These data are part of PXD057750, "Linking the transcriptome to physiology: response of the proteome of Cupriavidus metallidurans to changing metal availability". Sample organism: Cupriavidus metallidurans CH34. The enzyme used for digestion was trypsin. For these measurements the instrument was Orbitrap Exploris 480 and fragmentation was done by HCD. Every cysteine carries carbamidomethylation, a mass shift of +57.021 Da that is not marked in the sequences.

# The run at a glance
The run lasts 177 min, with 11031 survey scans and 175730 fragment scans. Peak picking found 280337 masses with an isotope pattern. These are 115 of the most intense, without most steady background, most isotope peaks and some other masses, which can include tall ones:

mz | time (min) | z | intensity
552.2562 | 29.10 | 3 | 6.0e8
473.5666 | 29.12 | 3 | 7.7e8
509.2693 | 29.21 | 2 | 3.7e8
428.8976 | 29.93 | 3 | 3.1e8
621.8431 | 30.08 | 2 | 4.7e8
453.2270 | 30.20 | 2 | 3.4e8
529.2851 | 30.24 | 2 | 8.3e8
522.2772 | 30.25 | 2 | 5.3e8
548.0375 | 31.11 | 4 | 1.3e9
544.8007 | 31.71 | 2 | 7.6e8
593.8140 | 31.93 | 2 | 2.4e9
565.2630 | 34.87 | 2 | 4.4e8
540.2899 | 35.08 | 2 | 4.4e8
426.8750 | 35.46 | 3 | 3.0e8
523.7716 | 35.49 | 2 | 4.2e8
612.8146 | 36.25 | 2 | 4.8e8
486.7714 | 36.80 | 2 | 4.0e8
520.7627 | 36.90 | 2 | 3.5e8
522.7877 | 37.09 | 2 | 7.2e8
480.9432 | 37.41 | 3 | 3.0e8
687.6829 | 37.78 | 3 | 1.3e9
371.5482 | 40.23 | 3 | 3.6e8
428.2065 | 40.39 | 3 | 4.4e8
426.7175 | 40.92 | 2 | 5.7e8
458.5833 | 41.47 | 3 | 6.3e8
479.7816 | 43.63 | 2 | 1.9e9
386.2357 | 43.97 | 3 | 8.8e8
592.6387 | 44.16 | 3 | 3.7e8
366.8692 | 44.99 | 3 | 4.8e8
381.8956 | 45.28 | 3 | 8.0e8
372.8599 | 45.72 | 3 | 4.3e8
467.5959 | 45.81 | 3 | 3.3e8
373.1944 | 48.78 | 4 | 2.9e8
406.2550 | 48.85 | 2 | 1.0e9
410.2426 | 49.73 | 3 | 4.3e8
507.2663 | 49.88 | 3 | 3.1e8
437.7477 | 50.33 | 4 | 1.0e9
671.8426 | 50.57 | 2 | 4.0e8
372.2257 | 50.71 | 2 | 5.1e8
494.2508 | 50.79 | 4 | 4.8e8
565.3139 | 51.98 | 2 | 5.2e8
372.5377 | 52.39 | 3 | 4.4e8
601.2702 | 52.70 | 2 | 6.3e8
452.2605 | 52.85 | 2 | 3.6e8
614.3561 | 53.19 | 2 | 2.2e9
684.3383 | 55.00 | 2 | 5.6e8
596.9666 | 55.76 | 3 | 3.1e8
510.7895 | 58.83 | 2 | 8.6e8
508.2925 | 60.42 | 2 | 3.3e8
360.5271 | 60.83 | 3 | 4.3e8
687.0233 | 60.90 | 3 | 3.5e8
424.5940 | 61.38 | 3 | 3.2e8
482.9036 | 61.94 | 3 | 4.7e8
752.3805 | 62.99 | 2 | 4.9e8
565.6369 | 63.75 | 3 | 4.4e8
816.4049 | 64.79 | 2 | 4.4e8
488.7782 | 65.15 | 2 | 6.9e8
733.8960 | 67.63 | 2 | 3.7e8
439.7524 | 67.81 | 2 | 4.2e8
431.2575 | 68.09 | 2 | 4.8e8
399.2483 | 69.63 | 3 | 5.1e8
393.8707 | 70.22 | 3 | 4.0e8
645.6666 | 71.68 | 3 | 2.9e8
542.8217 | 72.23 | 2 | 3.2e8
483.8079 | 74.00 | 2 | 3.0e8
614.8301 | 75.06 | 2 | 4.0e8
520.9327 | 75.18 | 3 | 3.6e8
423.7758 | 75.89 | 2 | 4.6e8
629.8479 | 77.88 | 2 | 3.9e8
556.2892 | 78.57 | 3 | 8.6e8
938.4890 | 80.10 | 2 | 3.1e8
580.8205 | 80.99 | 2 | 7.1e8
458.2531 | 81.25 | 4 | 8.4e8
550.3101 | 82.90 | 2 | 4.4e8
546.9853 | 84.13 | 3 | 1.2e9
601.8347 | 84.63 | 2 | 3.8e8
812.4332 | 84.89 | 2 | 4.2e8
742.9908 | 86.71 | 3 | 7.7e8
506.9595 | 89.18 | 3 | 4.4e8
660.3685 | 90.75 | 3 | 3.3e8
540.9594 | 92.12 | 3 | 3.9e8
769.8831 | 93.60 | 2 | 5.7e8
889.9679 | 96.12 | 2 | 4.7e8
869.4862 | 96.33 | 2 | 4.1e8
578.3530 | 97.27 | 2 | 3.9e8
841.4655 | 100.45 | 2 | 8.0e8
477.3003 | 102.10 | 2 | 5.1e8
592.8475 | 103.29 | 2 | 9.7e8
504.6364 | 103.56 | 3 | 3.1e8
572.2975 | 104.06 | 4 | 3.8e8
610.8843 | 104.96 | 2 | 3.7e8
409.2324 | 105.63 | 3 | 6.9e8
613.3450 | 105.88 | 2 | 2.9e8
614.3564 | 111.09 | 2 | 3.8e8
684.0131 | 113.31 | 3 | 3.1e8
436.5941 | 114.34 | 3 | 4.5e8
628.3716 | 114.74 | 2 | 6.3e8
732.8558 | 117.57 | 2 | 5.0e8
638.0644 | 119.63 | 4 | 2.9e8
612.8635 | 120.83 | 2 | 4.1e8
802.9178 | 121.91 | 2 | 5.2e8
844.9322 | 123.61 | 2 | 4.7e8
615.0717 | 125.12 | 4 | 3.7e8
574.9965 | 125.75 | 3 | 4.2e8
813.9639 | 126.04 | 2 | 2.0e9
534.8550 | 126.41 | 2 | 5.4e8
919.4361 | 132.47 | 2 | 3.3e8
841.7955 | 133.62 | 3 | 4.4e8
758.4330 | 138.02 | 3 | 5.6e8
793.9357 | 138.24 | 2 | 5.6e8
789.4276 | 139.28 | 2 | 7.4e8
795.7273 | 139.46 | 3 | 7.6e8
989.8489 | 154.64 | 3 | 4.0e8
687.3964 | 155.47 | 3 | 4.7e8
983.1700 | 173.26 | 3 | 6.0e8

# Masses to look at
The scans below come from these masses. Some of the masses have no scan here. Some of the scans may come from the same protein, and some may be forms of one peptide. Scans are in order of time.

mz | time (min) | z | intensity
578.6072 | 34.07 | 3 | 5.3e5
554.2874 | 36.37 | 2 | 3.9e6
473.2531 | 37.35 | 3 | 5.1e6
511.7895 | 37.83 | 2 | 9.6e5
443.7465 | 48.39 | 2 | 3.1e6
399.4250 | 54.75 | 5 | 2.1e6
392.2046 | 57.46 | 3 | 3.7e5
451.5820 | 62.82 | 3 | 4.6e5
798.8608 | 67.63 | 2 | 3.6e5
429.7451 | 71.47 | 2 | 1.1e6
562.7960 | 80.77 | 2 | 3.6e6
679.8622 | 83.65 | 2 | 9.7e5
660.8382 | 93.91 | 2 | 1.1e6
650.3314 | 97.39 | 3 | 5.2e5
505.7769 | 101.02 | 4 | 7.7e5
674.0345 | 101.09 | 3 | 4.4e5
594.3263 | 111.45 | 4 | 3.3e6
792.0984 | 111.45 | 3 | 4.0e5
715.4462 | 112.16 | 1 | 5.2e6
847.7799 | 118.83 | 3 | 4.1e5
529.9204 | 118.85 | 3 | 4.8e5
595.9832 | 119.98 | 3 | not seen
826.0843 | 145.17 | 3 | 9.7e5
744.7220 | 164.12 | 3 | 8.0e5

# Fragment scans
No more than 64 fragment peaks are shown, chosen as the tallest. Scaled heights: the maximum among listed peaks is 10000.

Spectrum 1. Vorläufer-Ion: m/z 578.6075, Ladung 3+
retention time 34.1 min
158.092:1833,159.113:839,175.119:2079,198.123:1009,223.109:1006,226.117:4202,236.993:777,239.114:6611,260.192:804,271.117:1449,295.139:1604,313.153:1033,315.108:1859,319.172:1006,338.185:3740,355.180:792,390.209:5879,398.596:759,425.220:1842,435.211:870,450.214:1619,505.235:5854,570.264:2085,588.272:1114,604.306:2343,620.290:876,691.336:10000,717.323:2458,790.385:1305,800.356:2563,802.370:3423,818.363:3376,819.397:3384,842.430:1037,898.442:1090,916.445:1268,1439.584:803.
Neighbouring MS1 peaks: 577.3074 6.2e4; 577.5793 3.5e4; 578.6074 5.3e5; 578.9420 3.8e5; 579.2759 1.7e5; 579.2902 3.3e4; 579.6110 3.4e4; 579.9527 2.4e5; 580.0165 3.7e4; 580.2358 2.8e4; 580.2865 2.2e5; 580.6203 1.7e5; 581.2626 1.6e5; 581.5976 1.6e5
Ions assigned: 175.119 y(1) +R | 319.172 y(3) +SG | 390.209 y(4) +A | 505.235 y(5) +D | 604.306 y(6) +V | 691.336 y(7) +S | 819.397 y(8) +Q | 916.445 y(9) +P | 239.114 b(2) +TH | 338.185 b(3) +V | 425.220 b(4) +S | 588.272 b(5) +Y | 717.323 b(6) +E | 818.363 b(7) +T | 158.092 y(1)-NH3 | 802.370 y(8)-NH3 | 898.442 y(9)-H2O | 450.214 y(9)-NH3(2+) | 570.264 b(5)-H2O | 800.356 b(7)-H2O | 198.123 PQ-CO internal | 226.117 PQ internal | 295.139 PQS-H2O internal | 313.153 PQS internal
Likeliest peptide: THVSYETPQSVDASGR (prob. 99%)
Protein: nitric oxide dioxygenase (hmp, Q1LHX2)

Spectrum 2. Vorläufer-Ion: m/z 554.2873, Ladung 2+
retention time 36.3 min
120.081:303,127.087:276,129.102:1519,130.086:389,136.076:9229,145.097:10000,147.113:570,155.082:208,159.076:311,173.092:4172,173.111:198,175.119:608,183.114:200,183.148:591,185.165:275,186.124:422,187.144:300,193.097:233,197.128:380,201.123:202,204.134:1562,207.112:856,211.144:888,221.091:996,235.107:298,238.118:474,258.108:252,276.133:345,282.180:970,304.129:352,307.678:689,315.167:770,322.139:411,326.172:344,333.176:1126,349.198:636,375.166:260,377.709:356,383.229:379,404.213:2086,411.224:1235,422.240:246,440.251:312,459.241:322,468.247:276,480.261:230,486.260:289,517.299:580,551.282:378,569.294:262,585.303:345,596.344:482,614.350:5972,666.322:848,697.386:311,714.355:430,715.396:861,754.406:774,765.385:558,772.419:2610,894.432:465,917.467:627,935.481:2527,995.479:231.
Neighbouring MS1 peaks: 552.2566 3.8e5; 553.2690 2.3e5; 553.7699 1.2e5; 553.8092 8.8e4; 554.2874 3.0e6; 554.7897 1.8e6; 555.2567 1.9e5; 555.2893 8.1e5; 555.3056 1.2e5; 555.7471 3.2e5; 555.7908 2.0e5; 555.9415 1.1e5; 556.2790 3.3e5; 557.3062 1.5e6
Ions assigned: 147.113 y(1) +K | 204.134 y(2) +G | 333.176 y(3) +E | 404.213 y(4) +A | 517.299 y(5) +L | 614.350 y(6) +P | 307.678 y(6)(2+) | 715.396 y(7) +T | 772.419 y(8) +G | 935.481 y(9) +Y | 468.247 y(9)(2+) | 173.092 b(2) +TA | 129.102 y(1)-H2O | 130.086 y(1)-NH3 | 186.124 y(2)-H2O | 315.167 y(3)-H2O | 596.344 y(6)-H2O | 697.386 y(7)-H2O | 349.198 y(7)-H2O(2+) | 754.406 y(8)-H2O | 377.709 y(8)-H2O(2+) | 917.467 y(9)-H2O | 459.241 y(9)-H2O(2+) | 155.082 b(2)-H2O | 375.166 b(4)-H2O | 145.097 a(2) | 159.076 GT internal | 183.148 PL-CO internal | 193.097 YG-CO internal | 207.112 AY-CO internal | 211.144 PL internal | 221.091 YG internal | 235.107 AY internal | 258.108 AEG internal | 282.180 PLA internal | 304.129 YGT-H2O internal | 322.139 YGT internal | 383.229 TPLA internal | 411.224 PLAE internal | 136.076 imm(Y)
Likeliest peptide: TAYGTPLAEGK (prob. 99%)
Protein: 3-oxoacid CoA-transferase, subunit A (Rmet_3667, Q1LH37)
Probable co-eluting peptide: LTEVGEAYAR/2 at m/z 554.78, with 175.119 y(1) | 666.322 y(6) | 765.385 y(7) | 894.432 y(8) | 995.479 y(9)

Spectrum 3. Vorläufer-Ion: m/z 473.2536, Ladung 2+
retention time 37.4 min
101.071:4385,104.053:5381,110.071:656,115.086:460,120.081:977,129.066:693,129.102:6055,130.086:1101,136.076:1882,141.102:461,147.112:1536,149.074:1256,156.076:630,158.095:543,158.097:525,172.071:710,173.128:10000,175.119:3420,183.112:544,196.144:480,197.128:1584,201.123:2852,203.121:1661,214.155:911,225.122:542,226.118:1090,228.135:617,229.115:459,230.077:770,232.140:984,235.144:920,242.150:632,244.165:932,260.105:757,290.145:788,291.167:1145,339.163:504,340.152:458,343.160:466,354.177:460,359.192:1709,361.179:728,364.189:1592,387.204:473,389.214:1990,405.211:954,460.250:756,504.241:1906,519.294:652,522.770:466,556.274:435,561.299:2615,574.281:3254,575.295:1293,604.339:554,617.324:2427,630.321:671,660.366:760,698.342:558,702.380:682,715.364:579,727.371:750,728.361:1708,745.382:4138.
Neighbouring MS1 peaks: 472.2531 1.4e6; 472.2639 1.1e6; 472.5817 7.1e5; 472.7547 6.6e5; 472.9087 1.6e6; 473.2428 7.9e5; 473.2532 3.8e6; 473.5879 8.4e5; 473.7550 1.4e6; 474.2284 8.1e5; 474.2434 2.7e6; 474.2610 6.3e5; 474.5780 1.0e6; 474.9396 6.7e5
Ions assigned: 175.119 y(1) +R | 290.145 y(2) +D | 389.214 y(3) +V | 504.241 y(4) +D | 617.324 y(5) +L | 745.382 y(6) +Q | 201.123 b(2) +TV | 158.095 y(1)-NH3 | 727.371 y(6)-H2O | 728.361 y(6)-NH3 | 364.189 y(6)-H2O(2+) | 183.112 b(2)-H2O | 173.128 a(2) | 101.071 imm(Q)
Likeliest peptide: TVQLDVDR (prob. 99%)
Protein: Response regulator containing an atypical phosphorylation pocket (Rmet_2966, Q1LJ37)
Probable co-eluting peptide: KFEPQQVTVEGR/3 at m/z 473.25, with 232.140 y(2) | 405.211 b(3) | 460.250 y(4) | 561.299 y(5) | 630.321 b(5) | 660.366 y(6)

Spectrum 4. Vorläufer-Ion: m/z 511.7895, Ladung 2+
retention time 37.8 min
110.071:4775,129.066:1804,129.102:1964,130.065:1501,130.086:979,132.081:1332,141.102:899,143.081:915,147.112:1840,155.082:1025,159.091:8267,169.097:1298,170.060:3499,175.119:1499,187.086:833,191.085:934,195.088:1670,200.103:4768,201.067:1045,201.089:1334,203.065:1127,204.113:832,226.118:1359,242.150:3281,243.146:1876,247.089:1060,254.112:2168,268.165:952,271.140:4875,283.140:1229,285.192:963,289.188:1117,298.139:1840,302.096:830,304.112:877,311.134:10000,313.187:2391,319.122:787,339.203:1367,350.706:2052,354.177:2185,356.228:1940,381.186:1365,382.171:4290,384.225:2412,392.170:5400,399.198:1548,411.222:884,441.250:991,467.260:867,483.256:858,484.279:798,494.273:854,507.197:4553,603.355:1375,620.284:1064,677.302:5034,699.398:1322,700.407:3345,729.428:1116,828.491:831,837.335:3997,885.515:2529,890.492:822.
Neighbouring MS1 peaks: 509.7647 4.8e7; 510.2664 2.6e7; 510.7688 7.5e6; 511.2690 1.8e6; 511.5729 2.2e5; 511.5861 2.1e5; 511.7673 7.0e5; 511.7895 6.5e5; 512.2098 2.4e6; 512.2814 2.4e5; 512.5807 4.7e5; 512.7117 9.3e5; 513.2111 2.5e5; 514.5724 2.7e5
Ions assigned: 175.119 y(1) +R | 729.428 y(7) | 828.491 y(8) +V | 885.515 y(9) +G | 195.088 b(2) +HG | 110.071 imm(H)
Likeliest peptide: HGVAAGELLR (prob. 60%) or something else (prob. 40%)
Protein: nitric oxide dioxygenase (hmp, Q1LHX2), if the peptide is right

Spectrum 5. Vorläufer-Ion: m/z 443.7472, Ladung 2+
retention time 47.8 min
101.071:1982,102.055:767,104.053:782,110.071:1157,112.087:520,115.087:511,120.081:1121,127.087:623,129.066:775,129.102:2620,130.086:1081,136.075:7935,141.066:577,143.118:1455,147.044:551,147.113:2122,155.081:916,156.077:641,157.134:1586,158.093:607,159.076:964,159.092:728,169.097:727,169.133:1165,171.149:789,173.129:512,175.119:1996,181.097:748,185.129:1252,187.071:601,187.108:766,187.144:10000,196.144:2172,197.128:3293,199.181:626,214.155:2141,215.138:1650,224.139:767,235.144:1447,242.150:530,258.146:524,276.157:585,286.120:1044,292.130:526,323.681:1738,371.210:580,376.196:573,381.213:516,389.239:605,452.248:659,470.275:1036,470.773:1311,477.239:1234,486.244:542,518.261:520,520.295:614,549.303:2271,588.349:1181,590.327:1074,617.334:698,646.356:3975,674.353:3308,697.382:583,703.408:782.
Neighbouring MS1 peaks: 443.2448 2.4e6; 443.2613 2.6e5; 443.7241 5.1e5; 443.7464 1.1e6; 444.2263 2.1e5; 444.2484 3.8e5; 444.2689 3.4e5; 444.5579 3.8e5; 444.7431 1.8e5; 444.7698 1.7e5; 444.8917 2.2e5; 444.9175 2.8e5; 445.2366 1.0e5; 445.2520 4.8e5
Ions assigned: nothing assigned
Likeliest peptide: no confident match

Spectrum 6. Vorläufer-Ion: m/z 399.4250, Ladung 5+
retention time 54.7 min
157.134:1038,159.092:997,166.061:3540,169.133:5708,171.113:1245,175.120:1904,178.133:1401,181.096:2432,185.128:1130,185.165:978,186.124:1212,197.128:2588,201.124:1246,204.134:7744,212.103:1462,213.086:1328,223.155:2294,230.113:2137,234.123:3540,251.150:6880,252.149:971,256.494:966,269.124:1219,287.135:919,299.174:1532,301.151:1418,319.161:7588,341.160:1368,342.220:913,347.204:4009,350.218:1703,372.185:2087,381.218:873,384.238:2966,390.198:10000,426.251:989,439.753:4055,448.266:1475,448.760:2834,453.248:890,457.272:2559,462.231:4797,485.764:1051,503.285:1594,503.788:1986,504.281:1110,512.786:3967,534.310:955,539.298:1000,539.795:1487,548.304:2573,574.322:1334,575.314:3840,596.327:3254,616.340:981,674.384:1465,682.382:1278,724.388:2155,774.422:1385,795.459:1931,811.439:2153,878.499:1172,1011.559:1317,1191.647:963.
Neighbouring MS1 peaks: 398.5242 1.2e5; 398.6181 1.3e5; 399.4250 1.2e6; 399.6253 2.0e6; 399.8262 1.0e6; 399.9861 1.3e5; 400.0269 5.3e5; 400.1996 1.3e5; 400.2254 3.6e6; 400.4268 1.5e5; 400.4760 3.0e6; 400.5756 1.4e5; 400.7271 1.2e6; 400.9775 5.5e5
Ions assigned: nothing assigned
Likeliest peptide: none found

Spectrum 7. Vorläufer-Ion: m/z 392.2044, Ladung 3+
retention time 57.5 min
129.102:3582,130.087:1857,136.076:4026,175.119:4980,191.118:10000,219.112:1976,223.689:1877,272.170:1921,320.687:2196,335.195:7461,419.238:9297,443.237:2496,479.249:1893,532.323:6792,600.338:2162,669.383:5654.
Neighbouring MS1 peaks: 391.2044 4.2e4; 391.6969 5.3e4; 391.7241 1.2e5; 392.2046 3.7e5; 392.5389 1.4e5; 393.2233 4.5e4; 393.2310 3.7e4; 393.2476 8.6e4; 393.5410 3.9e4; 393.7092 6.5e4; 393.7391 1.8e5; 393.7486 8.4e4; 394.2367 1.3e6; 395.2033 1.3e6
Ions assigned: 175.119 y(1) +R | 272.170 y(2) +P | 419.238 y(3) +F | 532.323 y(4) +I | 669.383 y(5) +H | 335.195 y(5)(2+) | 443.237 y(7)(2+) +SE | 219.112 b(2) +AF | 191.118 a(2)
Likeliest peptide: AFASEHIFPR (prob. 99%)
Protein: Probable two-component response regulator with EAL domain, transcription regulator protein (Rmet_4002, Q1LG56)

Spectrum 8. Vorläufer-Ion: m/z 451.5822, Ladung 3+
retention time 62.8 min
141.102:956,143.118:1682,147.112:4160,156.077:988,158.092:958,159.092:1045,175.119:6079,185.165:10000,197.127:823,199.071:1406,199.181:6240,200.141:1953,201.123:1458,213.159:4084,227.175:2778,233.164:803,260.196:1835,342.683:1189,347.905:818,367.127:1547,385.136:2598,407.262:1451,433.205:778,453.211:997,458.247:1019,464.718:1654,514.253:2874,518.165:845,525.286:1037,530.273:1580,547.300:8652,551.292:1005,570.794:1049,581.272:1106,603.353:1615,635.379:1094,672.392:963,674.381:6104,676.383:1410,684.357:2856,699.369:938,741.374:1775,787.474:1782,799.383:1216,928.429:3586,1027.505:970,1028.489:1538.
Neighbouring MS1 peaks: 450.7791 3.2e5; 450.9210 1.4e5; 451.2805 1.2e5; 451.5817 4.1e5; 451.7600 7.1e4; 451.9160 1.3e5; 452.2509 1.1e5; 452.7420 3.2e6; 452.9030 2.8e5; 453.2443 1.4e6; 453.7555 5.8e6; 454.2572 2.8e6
Ions assigned: 175.119 y(1) +R | 547.300 y(4) +PFQ | 684.357 y(5) +H | 342.683 y(5)(2+) | 799.383 y(6) +D | 928.429 y(7) +E | 464.718 y(7)(2+) | 1027.505 y(8) +V | 514.253 y(8)(2+) | 570.794 y(9)(2+) +I | 213.159 b(2) +VL | 158.092 y(1)-NH3 | 530.273 y(4)-NH3 | 185.165 a(2) | 199.181 LI-CO internal | 227.175 LI internal
Likeliest peptide: VLIVEDHPFQR (prob. 99%)
Protein: Probable two-component response regulator with EAL domain, transcription regulator protein (Rmet_4002, Q1LG56)

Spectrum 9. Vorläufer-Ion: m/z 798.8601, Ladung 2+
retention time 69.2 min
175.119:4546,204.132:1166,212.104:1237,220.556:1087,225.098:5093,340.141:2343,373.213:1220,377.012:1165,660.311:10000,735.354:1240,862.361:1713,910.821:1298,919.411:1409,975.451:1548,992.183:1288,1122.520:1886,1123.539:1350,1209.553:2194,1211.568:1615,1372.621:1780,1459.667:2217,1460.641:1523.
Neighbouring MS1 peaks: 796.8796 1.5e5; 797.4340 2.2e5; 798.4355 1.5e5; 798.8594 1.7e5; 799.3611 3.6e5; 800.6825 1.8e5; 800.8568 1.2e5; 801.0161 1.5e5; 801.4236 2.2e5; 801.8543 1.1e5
Ions assigned: 175.119 y(1) +R | 660.311 y(6) | 862.361 y(8) +SD | 975.451 y(9) +L | 1122.520 y(10) +F | 1209.553 y(11) +S | 1372.621 y(12) +Y | 1459.667 y(13) +S | 225.098 b(2) +HS | 735.354 b(6)
Likeliest peptide: HSYSFLSDPAMADR (prob. 99%)
Protein: Response regulator containing an atypical phosphorylation pocket (Rmet_2966, Q1LJ37)

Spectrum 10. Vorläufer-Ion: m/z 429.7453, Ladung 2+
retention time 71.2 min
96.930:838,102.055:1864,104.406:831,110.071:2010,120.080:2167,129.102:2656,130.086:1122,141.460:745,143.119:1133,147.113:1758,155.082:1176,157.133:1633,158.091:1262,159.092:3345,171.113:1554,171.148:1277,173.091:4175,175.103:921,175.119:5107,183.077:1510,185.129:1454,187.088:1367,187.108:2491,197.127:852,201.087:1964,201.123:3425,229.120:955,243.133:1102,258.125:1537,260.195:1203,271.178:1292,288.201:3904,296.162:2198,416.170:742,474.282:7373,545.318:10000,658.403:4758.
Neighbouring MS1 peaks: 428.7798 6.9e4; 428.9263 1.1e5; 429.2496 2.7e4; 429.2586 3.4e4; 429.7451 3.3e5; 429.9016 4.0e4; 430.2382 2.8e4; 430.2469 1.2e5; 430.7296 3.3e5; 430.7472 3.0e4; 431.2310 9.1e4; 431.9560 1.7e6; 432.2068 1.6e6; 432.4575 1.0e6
Ions assigned: 175.119 y(1) +R | 288.201 y(2) +I | 474.282 y(3) +W | 545.318 y(4) +A | 658.403 y(5) +L | 201.087 b(2) +EA | 158.091 y(1)-NH3 | 271.178 y(2)-NH3 | 183.077 b(2)-H2O | 296.162 b(3)-H2O | 102.055 a(1) | 173.091 a(2) | 157.133 AL-CO internal | 185.129 AL internal | 258.125 AW internal | 159.092 imm(W)
Likeliest peptide: EALAWIR (prob. 99%)
Protein: Response regulator containing an atypical phosphorylation pocket (Rmet_2966, Q1LJ37)

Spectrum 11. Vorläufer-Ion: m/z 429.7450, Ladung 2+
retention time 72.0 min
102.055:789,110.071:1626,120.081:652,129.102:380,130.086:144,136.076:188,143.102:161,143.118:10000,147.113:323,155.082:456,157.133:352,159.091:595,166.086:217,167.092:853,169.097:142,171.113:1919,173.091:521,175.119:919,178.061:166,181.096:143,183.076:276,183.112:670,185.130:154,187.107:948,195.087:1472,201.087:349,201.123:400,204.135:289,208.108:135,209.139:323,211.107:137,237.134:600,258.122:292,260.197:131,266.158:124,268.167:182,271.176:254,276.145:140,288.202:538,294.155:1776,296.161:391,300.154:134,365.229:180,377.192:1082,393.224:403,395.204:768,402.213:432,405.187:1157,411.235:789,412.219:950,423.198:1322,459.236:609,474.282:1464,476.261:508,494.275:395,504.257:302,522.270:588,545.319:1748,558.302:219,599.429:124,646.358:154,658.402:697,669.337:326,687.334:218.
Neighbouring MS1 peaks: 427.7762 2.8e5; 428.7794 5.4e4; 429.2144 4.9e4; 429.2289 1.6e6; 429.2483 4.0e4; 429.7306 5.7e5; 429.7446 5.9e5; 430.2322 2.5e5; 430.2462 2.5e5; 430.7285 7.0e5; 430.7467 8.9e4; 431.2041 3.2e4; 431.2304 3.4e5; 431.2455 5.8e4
The same precursor as scan 10. Recurring here: that scan's b(2), y(1), y(2), y(3), y(4) and y(5).
Ions assigned: 175.119 y(1) +R | 288.202 y(2) +I | 474.282 y(3) +W | 545.319 y(4) +A | 658.402 y(5) +L | 201.087 b(2) +EA | 271.176 y(2)-NH3 | 183.076 b(2)-H2O | 296.161 b(3)-H2O | 102.055 a(1) | 173.091 a(2) | 159.091 imm(W)
Likeliest peptide: EALAWIR (prob. 99%)
Protein: Response regulator containing an atypical phosphorylation pocket (Rmet_2966, Q1LJ37)

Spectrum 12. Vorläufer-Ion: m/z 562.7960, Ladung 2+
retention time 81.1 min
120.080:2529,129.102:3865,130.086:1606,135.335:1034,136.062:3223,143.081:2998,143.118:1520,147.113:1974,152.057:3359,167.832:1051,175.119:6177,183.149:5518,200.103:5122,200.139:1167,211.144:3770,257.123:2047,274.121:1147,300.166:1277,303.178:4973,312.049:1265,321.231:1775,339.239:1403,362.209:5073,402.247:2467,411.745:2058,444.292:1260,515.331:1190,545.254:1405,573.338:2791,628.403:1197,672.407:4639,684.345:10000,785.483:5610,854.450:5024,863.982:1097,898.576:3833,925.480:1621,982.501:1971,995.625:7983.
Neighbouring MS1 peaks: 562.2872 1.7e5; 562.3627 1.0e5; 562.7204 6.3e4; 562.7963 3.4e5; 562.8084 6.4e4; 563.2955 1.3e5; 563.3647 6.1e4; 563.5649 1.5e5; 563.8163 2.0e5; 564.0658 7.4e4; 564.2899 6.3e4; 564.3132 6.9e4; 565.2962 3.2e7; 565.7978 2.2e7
Ions assigned: 175.119 y(1) +R | 684.345 y(6) | 854.450 y(8) +GI | 925.480 y(9) +A | 982.501 y(10) +G | 143.081 b(2) +AA | 200.103 b(3) +G | 257.123 AGAG internal | 120.080 imm(F)
Likeliest peptide: AAGAGIGGFFTR (prob. 90%)
Protein: 3-oxoacid CoA-transferase, subunit A (Rmet_3667, Q1LH37)

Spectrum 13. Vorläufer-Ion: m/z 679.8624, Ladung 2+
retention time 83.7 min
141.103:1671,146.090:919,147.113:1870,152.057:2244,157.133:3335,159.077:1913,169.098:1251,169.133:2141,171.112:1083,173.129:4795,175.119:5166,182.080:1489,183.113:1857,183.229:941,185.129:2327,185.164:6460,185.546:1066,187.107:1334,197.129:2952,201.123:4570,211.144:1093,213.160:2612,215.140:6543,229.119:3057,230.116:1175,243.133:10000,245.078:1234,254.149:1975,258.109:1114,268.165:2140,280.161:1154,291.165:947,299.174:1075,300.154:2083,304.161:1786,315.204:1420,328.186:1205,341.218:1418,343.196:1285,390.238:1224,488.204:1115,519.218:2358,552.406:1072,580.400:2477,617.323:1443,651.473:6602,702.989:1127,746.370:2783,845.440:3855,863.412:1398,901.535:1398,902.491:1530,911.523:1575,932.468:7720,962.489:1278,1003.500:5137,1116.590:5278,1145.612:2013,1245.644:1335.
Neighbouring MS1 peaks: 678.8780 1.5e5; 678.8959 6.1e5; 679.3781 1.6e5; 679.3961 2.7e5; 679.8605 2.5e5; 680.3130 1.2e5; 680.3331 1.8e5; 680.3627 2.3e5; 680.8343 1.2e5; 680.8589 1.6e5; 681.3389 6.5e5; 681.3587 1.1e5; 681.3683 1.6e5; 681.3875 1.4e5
Ions assigned: 175.119 y(1) +R | 304.161 y(2) +E | 617.323 y(5) +LAE | 746.370 y(6) +E | 845.440 y(7) +V | 932.468 y(8) +S | 1003.500 y(9) +A | 1116.590 y(10) +L | 1245.644 y(11) +E | 243.133 b(2) +LE | 215.140 a(2)
Likeliest peptide: LELASVELAEER (prob. 99%)
Protein: Phage holin family protein (Rmet_2656, Q1LJZ5)

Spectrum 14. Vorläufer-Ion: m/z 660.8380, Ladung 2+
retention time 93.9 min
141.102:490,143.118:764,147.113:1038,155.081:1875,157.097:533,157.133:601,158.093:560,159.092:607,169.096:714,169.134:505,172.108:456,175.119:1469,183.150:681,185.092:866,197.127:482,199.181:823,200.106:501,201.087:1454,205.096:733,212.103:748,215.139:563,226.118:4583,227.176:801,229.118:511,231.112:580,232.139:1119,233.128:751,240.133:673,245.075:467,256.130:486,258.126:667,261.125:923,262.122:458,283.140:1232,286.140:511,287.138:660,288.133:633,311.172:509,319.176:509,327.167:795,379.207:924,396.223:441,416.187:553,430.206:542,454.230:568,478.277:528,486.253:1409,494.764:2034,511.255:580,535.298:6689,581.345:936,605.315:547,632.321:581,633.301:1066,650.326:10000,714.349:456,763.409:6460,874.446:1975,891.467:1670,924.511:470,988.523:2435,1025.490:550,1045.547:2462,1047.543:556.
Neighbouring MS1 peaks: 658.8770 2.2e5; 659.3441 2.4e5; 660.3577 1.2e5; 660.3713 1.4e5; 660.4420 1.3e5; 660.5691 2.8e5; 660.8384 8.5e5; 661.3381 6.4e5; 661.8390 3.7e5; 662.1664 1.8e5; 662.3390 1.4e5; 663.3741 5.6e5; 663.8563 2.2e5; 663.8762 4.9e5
Ions assigned: nothing assigned
Likeliest peptide: no peptide assigned

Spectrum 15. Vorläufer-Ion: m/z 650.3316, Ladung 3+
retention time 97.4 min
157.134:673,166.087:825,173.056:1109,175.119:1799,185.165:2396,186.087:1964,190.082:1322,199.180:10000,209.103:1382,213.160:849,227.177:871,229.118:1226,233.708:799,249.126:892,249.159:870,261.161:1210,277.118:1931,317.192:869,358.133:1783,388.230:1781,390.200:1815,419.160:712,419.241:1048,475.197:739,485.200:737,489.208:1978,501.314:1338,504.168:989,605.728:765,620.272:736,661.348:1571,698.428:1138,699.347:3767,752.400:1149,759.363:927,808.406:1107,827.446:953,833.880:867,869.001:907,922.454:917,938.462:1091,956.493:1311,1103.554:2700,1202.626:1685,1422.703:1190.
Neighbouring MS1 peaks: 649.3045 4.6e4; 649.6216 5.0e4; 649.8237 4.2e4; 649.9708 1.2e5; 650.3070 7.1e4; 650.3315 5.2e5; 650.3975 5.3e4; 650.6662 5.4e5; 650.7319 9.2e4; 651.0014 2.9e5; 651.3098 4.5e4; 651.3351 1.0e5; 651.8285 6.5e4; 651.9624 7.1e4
Ions assigned: 166.087 y(1) +F | 489.208 y(4) +HAD | 699.347 y(6) +PI | 827.446 y(7) +K | 956.493 y(8) +E | 1103.554 y(9) +F | 1202.626 y(10) +V | 1422.703 y(12) +GY | 227.177 b(2) +II | 938.462 y(8)-H2O | 199.180 a(2) | 419.241 PIHA internal
Likeliest peptide: IIDGQGYVFEKPIHADF (prob. 99%)
Protein: 3-oxoacid CoA-transferase, subunit A (Rmet_3667, Q1LH37)

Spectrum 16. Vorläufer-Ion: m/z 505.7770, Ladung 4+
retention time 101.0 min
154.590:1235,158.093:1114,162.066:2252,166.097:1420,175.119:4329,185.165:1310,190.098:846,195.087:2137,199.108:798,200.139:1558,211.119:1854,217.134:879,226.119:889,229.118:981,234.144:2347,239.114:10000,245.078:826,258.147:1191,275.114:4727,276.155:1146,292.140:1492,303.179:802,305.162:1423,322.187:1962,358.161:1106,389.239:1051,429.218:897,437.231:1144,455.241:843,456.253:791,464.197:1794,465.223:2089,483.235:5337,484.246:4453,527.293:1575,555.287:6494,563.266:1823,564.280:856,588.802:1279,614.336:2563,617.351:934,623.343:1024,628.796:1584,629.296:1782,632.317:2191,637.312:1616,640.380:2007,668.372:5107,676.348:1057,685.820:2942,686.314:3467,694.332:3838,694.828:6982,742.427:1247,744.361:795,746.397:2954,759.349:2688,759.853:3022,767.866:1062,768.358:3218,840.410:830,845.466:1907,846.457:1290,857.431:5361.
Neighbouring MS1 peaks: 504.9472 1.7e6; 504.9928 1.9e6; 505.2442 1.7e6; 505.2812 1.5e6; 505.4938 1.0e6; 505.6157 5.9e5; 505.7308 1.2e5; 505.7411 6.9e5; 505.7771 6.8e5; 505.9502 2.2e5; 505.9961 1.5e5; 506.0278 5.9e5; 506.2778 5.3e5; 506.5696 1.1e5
Ions assigned: 234.144 y(2) +SK | 464.197 y(4) +DD | 563.266 y(5) +V | 676.348 y(6) +L | 623.343 b(11)(2+) | 614.336 b(11)-H2O(2+) | 200.139 a(2)
Likeliest peptide: NLSVFHHPVLTVLVDDSK (prob. 90%)
Protein: Response regulator containing an atypical phosphorylation pocket (Rmet_2966, Q1LJ37)
Probable co-eluting peptide: RTPEALVEDILEK/3 at m/z 504.95, with 276.155 y(2) | 389.239 y(3) | 555.287 b(5) | 617.351 y(5) | 668.372 b(6)

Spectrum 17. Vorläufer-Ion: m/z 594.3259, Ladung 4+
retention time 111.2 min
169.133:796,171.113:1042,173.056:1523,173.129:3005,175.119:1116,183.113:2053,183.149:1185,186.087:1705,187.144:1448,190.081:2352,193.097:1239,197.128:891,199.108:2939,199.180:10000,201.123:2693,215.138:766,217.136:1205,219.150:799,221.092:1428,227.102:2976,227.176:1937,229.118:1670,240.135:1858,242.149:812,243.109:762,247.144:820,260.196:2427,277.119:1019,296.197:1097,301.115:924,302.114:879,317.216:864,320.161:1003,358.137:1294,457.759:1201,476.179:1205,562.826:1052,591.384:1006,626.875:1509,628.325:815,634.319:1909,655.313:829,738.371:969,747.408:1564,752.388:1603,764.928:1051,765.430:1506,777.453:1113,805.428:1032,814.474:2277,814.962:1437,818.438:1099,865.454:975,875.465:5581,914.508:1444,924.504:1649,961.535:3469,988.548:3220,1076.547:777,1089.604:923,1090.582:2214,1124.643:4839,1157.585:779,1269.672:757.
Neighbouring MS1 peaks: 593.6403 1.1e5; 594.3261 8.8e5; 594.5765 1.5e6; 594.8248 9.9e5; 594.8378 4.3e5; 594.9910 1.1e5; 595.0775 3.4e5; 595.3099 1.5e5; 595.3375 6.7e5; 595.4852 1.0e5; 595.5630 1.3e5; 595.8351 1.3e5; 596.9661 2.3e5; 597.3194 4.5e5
Relative to scan 15, this peptide measures about 425.30 Da heavier. Recurring here: scan 15's b(2). Shifted by that mass: that scan's y(1) to 591.384 (y(5) here), y(4) to 914.508 (y(8) here), y(6) to 1124.643 (y(10) here).
Ions assigned: 260.196 y(2) +IK | 187.144 y(3)(2+) +L | 591.384 y(5) +FA | 296.197 y(5)(2+) | 777.453 y(7) +AD | 914.508 y(8) +H | 457.759 y(8)(2+) | 1124.643 y(10) +PI | 562.826 y(10)(2+) | 626.875 y(11)(2+) +K | 764.928 y(13)(2+) +FE | 924.504 y(16)(2+) +GYV | 227.176 b(2) +II | 199.180 a(2) | 243.109 GQG internal | 301.115 DGQ internal | 320.161 GYV internal | 358.137 DGQG internal | 765.430 y(13)(2+) iso1
Likeliest peptide: IIDGQGYVFEKPIHADFALIK (prob. 99%)
Protein: 3-oxoacid CoA-transferase, subunit A (Rmet_3667, Q1LH37)

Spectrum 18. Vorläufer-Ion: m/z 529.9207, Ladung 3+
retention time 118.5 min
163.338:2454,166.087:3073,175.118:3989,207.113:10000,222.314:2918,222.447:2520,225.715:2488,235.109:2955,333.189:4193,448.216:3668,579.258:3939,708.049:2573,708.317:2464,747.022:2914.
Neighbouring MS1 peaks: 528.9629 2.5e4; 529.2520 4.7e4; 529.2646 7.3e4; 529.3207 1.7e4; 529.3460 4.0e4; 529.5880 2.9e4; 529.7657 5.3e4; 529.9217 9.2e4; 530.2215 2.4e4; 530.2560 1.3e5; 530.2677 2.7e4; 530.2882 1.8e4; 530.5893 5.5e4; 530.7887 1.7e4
Ions assigned: 175.118 y(1) +R | 333.189 y(3) +AS | 448.216 y(4) +D | 579.258 y(5) +M | 235.109 b(2) +SF | 207.113 a(2)
Likeliest peptide: SFIDSLAFQMDASR (prob. 90%)
Protein: Response regulator containing an atypical phosphorylation pocket (Rmet_2966, Q1LJ37)

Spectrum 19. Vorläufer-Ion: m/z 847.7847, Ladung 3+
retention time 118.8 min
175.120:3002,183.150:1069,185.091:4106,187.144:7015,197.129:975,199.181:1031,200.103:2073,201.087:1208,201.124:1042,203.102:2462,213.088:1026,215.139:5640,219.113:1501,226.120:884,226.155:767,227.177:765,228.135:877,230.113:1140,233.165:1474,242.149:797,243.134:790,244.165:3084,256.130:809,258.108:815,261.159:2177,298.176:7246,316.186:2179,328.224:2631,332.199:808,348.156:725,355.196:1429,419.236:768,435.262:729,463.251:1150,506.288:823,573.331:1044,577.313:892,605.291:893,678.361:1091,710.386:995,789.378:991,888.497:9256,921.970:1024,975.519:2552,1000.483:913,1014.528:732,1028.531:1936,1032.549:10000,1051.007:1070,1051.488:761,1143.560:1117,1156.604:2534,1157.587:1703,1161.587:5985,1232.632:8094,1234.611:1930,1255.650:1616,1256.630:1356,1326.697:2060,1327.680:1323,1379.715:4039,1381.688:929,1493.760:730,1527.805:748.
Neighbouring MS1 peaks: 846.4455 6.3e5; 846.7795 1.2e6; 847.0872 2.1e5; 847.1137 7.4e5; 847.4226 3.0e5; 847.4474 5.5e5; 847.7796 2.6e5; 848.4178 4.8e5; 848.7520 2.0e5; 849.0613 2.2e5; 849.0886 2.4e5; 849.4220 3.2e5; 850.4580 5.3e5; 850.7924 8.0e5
Ions assigned: 175.120 y(1) +R | 573.331 y(5) | 710.386 y(6) +H | 1028.531 y(9) +GFN | 1156.604 y(10) +Q | 1255.650 y(11) +V | 1326.697 y(12) +A | 1000.483 y(19)(2+) | 1051.007 y(20)(2+) +T | 215.139 b(2) +TI | 328.224 b(3) +L | 197.129 b(2)-H2O | 187.144 a(2) | 230.113 GTA internal
Likeliest peptide: TILLTGTADESIAVQGFNHGLIDR (prob. 90%)
Protein: Response regulator containing an atypical phosphorylation pocket (Rmet_2966, Q1LJ37)
Probable co-eluting peptide: TTLFAEGSPLTASMLR/2 at m/z 847.94, with 203.102 b(2) | 316.186 b(3) | 463.251 b(4) | 577.313 y(5) | 678.361 y(6) | 888.497 y(8) | 1032.549 y(10) | 1161.587 y(11) | 1232.632 y(12)

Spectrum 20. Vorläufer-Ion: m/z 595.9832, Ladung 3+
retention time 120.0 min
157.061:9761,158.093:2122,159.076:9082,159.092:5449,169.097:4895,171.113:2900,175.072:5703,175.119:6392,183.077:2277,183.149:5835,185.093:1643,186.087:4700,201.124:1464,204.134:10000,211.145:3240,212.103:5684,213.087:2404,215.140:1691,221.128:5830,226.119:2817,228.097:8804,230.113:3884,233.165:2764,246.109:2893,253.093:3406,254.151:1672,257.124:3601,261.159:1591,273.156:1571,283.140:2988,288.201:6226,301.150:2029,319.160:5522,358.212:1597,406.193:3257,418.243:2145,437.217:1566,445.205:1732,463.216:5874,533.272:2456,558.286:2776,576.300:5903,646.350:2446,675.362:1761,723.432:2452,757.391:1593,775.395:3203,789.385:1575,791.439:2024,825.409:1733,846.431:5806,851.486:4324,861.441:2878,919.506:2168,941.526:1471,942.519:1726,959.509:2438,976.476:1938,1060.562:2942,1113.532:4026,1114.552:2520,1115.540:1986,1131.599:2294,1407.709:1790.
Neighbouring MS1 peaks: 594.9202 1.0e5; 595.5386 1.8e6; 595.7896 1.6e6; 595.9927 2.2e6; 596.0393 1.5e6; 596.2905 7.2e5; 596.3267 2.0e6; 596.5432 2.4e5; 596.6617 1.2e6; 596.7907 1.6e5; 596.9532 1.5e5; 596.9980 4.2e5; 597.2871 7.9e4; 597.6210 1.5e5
Ions assigned: 175.119 y(1) +R | 418.243 y(3) +KD | 533.272 y(4) +D | 646.350 y(5) +L | 775.395 y(6) +E | 846.431 y(7) +A | 959.509 y(8) +L | 1060.562 y(9) +T | 1131.599 y(10) +A | 1407.709 y(12) +FE | 169.097 b(2) +AP | 158.093 y(1)-NH3
Likeliest peptide: APPLFEATLAELDKDR (prob. 99%)
Protein: Phage holin family protein (Rmet_2656, Q1LJZ5)

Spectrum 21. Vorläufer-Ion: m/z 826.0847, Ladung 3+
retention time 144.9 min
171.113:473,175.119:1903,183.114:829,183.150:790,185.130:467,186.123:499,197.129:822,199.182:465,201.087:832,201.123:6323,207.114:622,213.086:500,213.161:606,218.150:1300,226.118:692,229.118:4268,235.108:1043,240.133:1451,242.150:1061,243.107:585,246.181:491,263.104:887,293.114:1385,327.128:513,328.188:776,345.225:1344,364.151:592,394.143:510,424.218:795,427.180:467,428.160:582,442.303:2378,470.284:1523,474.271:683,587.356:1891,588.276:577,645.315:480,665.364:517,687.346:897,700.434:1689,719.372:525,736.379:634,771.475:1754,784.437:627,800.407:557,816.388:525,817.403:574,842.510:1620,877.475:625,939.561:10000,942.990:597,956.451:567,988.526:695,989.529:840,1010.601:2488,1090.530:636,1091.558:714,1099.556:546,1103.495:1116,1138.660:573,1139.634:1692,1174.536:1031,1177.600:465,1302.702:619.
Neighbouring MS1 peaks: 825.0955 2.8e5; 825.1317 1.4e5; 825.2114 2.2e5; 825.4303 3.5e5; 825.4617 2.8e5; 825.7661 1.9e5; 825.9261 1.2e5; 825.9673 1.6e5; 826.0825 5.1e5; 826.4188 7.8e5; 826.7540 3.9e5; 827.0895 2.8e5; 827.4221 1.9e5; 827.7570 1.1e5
Ions assigned: 175.119 y(1) +R | 345.225 y(3) +GL | 474.271 y(4) +E | 587.356 y(5) +I | 700.434 y(6) +L | 771.475 y(7) +A | 842.510 y(8) +A | 939.561 y(9) +P | 470.284 y(9)(2+) | 1010.601 y(10) +A | 1139.634 y(11) +E | 1302.702 y(12) +Y | 242.150 b(3) +AGL | 588.276 b(6) +MSQ | 687.346 b(7) +V | 816.388 b(8) +E | 1103.495 b(11) +SAE | 1174.536 b(12) +A | 956.451 b(10)-H2O | 171.113 GL internal | 185.130 AL internal | 201.087 AE internal | 201.123 VE-CO internal | 207.114 AY-CO internal | 229.118 VE internal | 235.108 AY internal | 240.133 APA internal | 293.114 YE internal | 364.151 EAY internal
Likeliest peptide: AGLMSQVESAEAYEAPAALIEGLR (prob. 99%)
Protein: Response regulator containing an atypical phosphorylation pocket (Rmet_2966, Q1LJ37)

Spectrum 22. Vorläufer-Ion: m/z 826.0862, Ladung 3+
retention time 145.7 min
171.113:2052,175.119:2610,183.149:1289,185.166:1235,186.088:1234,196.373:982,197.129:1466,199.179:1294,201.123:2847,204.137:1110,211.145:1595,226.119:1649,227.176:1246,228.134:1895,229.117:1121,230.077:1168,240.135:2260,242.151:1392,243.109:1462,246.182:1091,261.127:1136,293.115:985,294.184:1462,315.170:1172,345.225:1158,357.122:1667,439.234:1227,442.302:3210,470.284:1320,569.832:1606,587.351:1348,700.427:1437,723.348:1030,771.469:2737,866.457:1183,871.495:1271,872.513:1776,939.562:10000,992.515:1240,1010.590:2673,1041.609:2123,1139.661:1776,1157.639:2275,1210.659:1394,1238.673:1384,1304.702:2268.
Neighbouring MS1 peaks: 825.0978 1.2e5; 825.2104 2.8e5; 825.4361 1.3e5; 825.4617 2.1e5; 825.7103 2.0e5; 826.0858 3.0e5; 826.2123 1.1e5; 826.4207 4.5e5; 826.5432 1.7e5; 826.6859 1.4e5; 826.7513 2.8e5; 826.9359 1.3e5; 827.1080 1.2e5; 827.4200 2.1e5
The same precursor as scan 21. Recurring here: scan 21's y(1), y(3), y(5), y(6), y(7), y(9), y(9)(2+) and y(10).
Ions assigned: 175.119 y(1) +R | 345.225 y(3) +GL | 587.351 y(5) +IE | 294.184 y(5)(2+) | 700.427 y(6) +L | 771.469 y(7) +A | 939.562 y(9) +PA | 470.284 y(9)(2+) | 1010.590 y(10) +A | 1139.661 y(11) +E | 242.151 b(3) +AGL | 240.135 APA internal
Likeliest peptide: AGLMSQVESAEAYEAPAALIEGLR (prob. 90%)
Protein: Response regulator containing an atypical phosphorylation pocket (Rmet_2966, Q1LJ37)

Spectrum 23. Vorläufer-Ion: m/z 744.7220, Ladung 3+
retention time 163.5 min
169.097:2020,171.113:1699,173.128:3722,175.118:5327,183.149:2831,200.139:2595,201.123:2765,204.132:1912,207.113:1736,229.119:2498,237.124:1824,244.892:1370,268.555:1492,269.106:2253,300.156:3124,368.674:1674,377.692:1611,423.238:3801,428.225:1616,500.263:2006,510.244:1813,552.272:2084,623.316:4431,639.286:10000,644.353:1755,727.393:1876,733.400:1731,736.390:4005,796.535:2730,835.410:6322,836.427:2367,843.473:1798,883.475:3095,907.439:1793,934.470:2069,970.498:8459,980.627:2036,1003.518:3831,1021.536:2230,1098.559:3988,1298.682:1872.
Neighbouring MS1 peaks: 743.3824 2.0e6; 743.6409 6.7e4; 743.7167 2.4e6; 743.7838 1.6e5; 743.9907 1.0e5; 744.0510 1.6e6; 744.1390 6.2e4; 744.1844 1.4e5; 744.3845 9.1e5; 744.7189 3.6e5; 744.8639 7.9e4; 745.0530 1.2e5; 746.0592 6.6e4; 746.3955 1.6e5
Ions assigned: 175.118 y(1) +R | 423.238 y(3) +FT | 552.272 y(4) +E | 623.316 y(5) +A | 736.390 y(6) +L | 883.475 y(7) +F | 970.498 y(8) +S | 1098.559 y(9) +Q | 1298.682 y(11) +SL | 269.106 b(2) +HM | 510.244 b(4) +LQ | 639.286 b(5) +E | 368.674 b(6)(2+) +P | 835.410 b(7) +V | 934.470 b(8) +V | 1003.518 b(9)-H2O | 173.128 SL-CO internal | 201.123 SL internal
Likeliest peptide: HMLQEPVVSLQSFLAEFTR (prob. 99%)
Protein: Response regulator containing an atypical phosphorylation pocket (Rmet_2966, Q1LJ37)

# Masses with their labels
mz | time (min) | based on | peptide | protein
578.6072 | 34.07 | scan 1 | THVSYETPQSVDASGR | hmp
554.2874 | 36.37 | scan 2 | TAYGTPLAEGK | 3-oxoacid CoA-transferase, subunit A (Q1LH37)
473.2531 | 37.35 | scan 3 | TVQLDVDR | Response regulator containing an atypical phosphorylation pocket (Q1LJ37)
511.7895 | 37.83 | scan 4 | HGVAAGELLR (uncertain) | hmp, if the peptide is right
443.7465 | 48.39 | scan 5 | unknown | -
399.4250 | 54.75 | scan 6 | unknown | -
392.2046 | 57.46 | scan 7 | AFASEHIFPR | Probable two-component response regulator with EAL domain, transcription regulator protein (Q1LG56)
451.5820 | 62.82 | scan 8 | VLIVEDHPFQR | Probable two-component response regulator with EAL domain, transcription regulator protein (Q1LG56)
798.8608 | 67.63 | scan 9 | HSYSFLSDPAMADR | Response regulator containing an atypical phosphorylation pocket (Q1LJ37)
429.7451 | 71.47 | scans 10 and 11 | EALAWIR | Response regulator containing an atypical phosphorylation pocket (Q1LJ37)
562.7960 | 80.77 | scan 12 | AAGAGIGGFFTR | 3-oxoacid CoA-transferase, subunit A (Q1LH37)
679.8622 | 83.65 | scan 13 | LELASVELAEER | Phage holin family protein (Q1LJZ5)
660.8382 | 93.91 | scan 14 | unknown | -
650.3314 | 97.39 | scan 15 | IIDGQGYVFEKPIHADF | 3-oxoacid CoA-transferase, subunit A (Q1LH37)
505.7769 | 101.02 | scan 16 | NLSVFHHPVLTVLVDDSK | Response regulator containing an atypical phosphorylation pocket (Q1LJ37)
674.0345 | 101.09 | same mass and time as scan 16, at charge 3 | NLSVFHHPVLTVLVDDSK | Response regulator containing an atypical phosphorylation pocket (Q1LJ37)
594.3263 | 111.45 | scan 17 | IIDGQGYVFEKPIHADFALIK | 3-oxoacid CoA-transferase, subunit A (Q1LH37)
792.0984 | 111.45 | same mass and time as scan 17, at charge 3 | IIDGQGYVFEKPIHADFALIK | 3-oxoacid CoA-transferase, subunit A (Q1LH37)
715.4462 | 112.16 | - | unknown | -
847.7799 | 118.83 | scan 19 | TILLTGTADESIAVQGFNHGLIDR | Response regulator containing an atypical phosphorylation pocket (Q1LJ37)
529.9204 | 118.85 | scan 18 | SFIDSLAFQMDASR | Response regulator containing an atypical phosphorylation pocket (Q1LJ37)
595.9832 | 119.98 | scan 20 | APPLFEATLAELDKDR | Phage holin family protein (Q1LJZ5)
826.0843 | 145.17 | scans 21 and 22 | AGLMSQVESAEAYEAPAALIEGLR | Response regulator containing an atypical phosphorylation pocket (Q1LJ37)
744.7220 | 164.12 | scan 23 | HMLQEPVVSLQSFLAEFTR | Response regulator containing an atypical phosphorylation pocket (Q1LJ37)

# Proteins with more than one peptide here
- Scans 2, 12, 15 and 17: 4 peptides of 3-oxoacid CoA-transferase, subunit A (Rmet_3667, Q1LH37). These scans cover residues 104-126 and 130-150 of its 221 residues.
- Scans 3, 9, 10, 11, 16, 18, 19, 21, 22 and 23: 8 peptides of Response regulator containing an atypical phosphorylation pocket (Rmet_2966, Q1LJ37). These scans cover residues 9-40, 50-56, 84-91, 133-156, 195-208, 248-271 and 319-337 of its 349 residues.
- Scans 7 and 8: 2 peptides of Probable two-component response regulator with EAL domain, transcription regulator protein (Rmet_4002, Q1LG56). These scans cover residues 10-20 and 105-114 of its 404 residues.
- Scans 13 and 20: 2 peptides of Phage holin family protein (Rmet_2656, Q1LJZ5). These scans cover residues 28-39 and 105-120 of its 125 residues.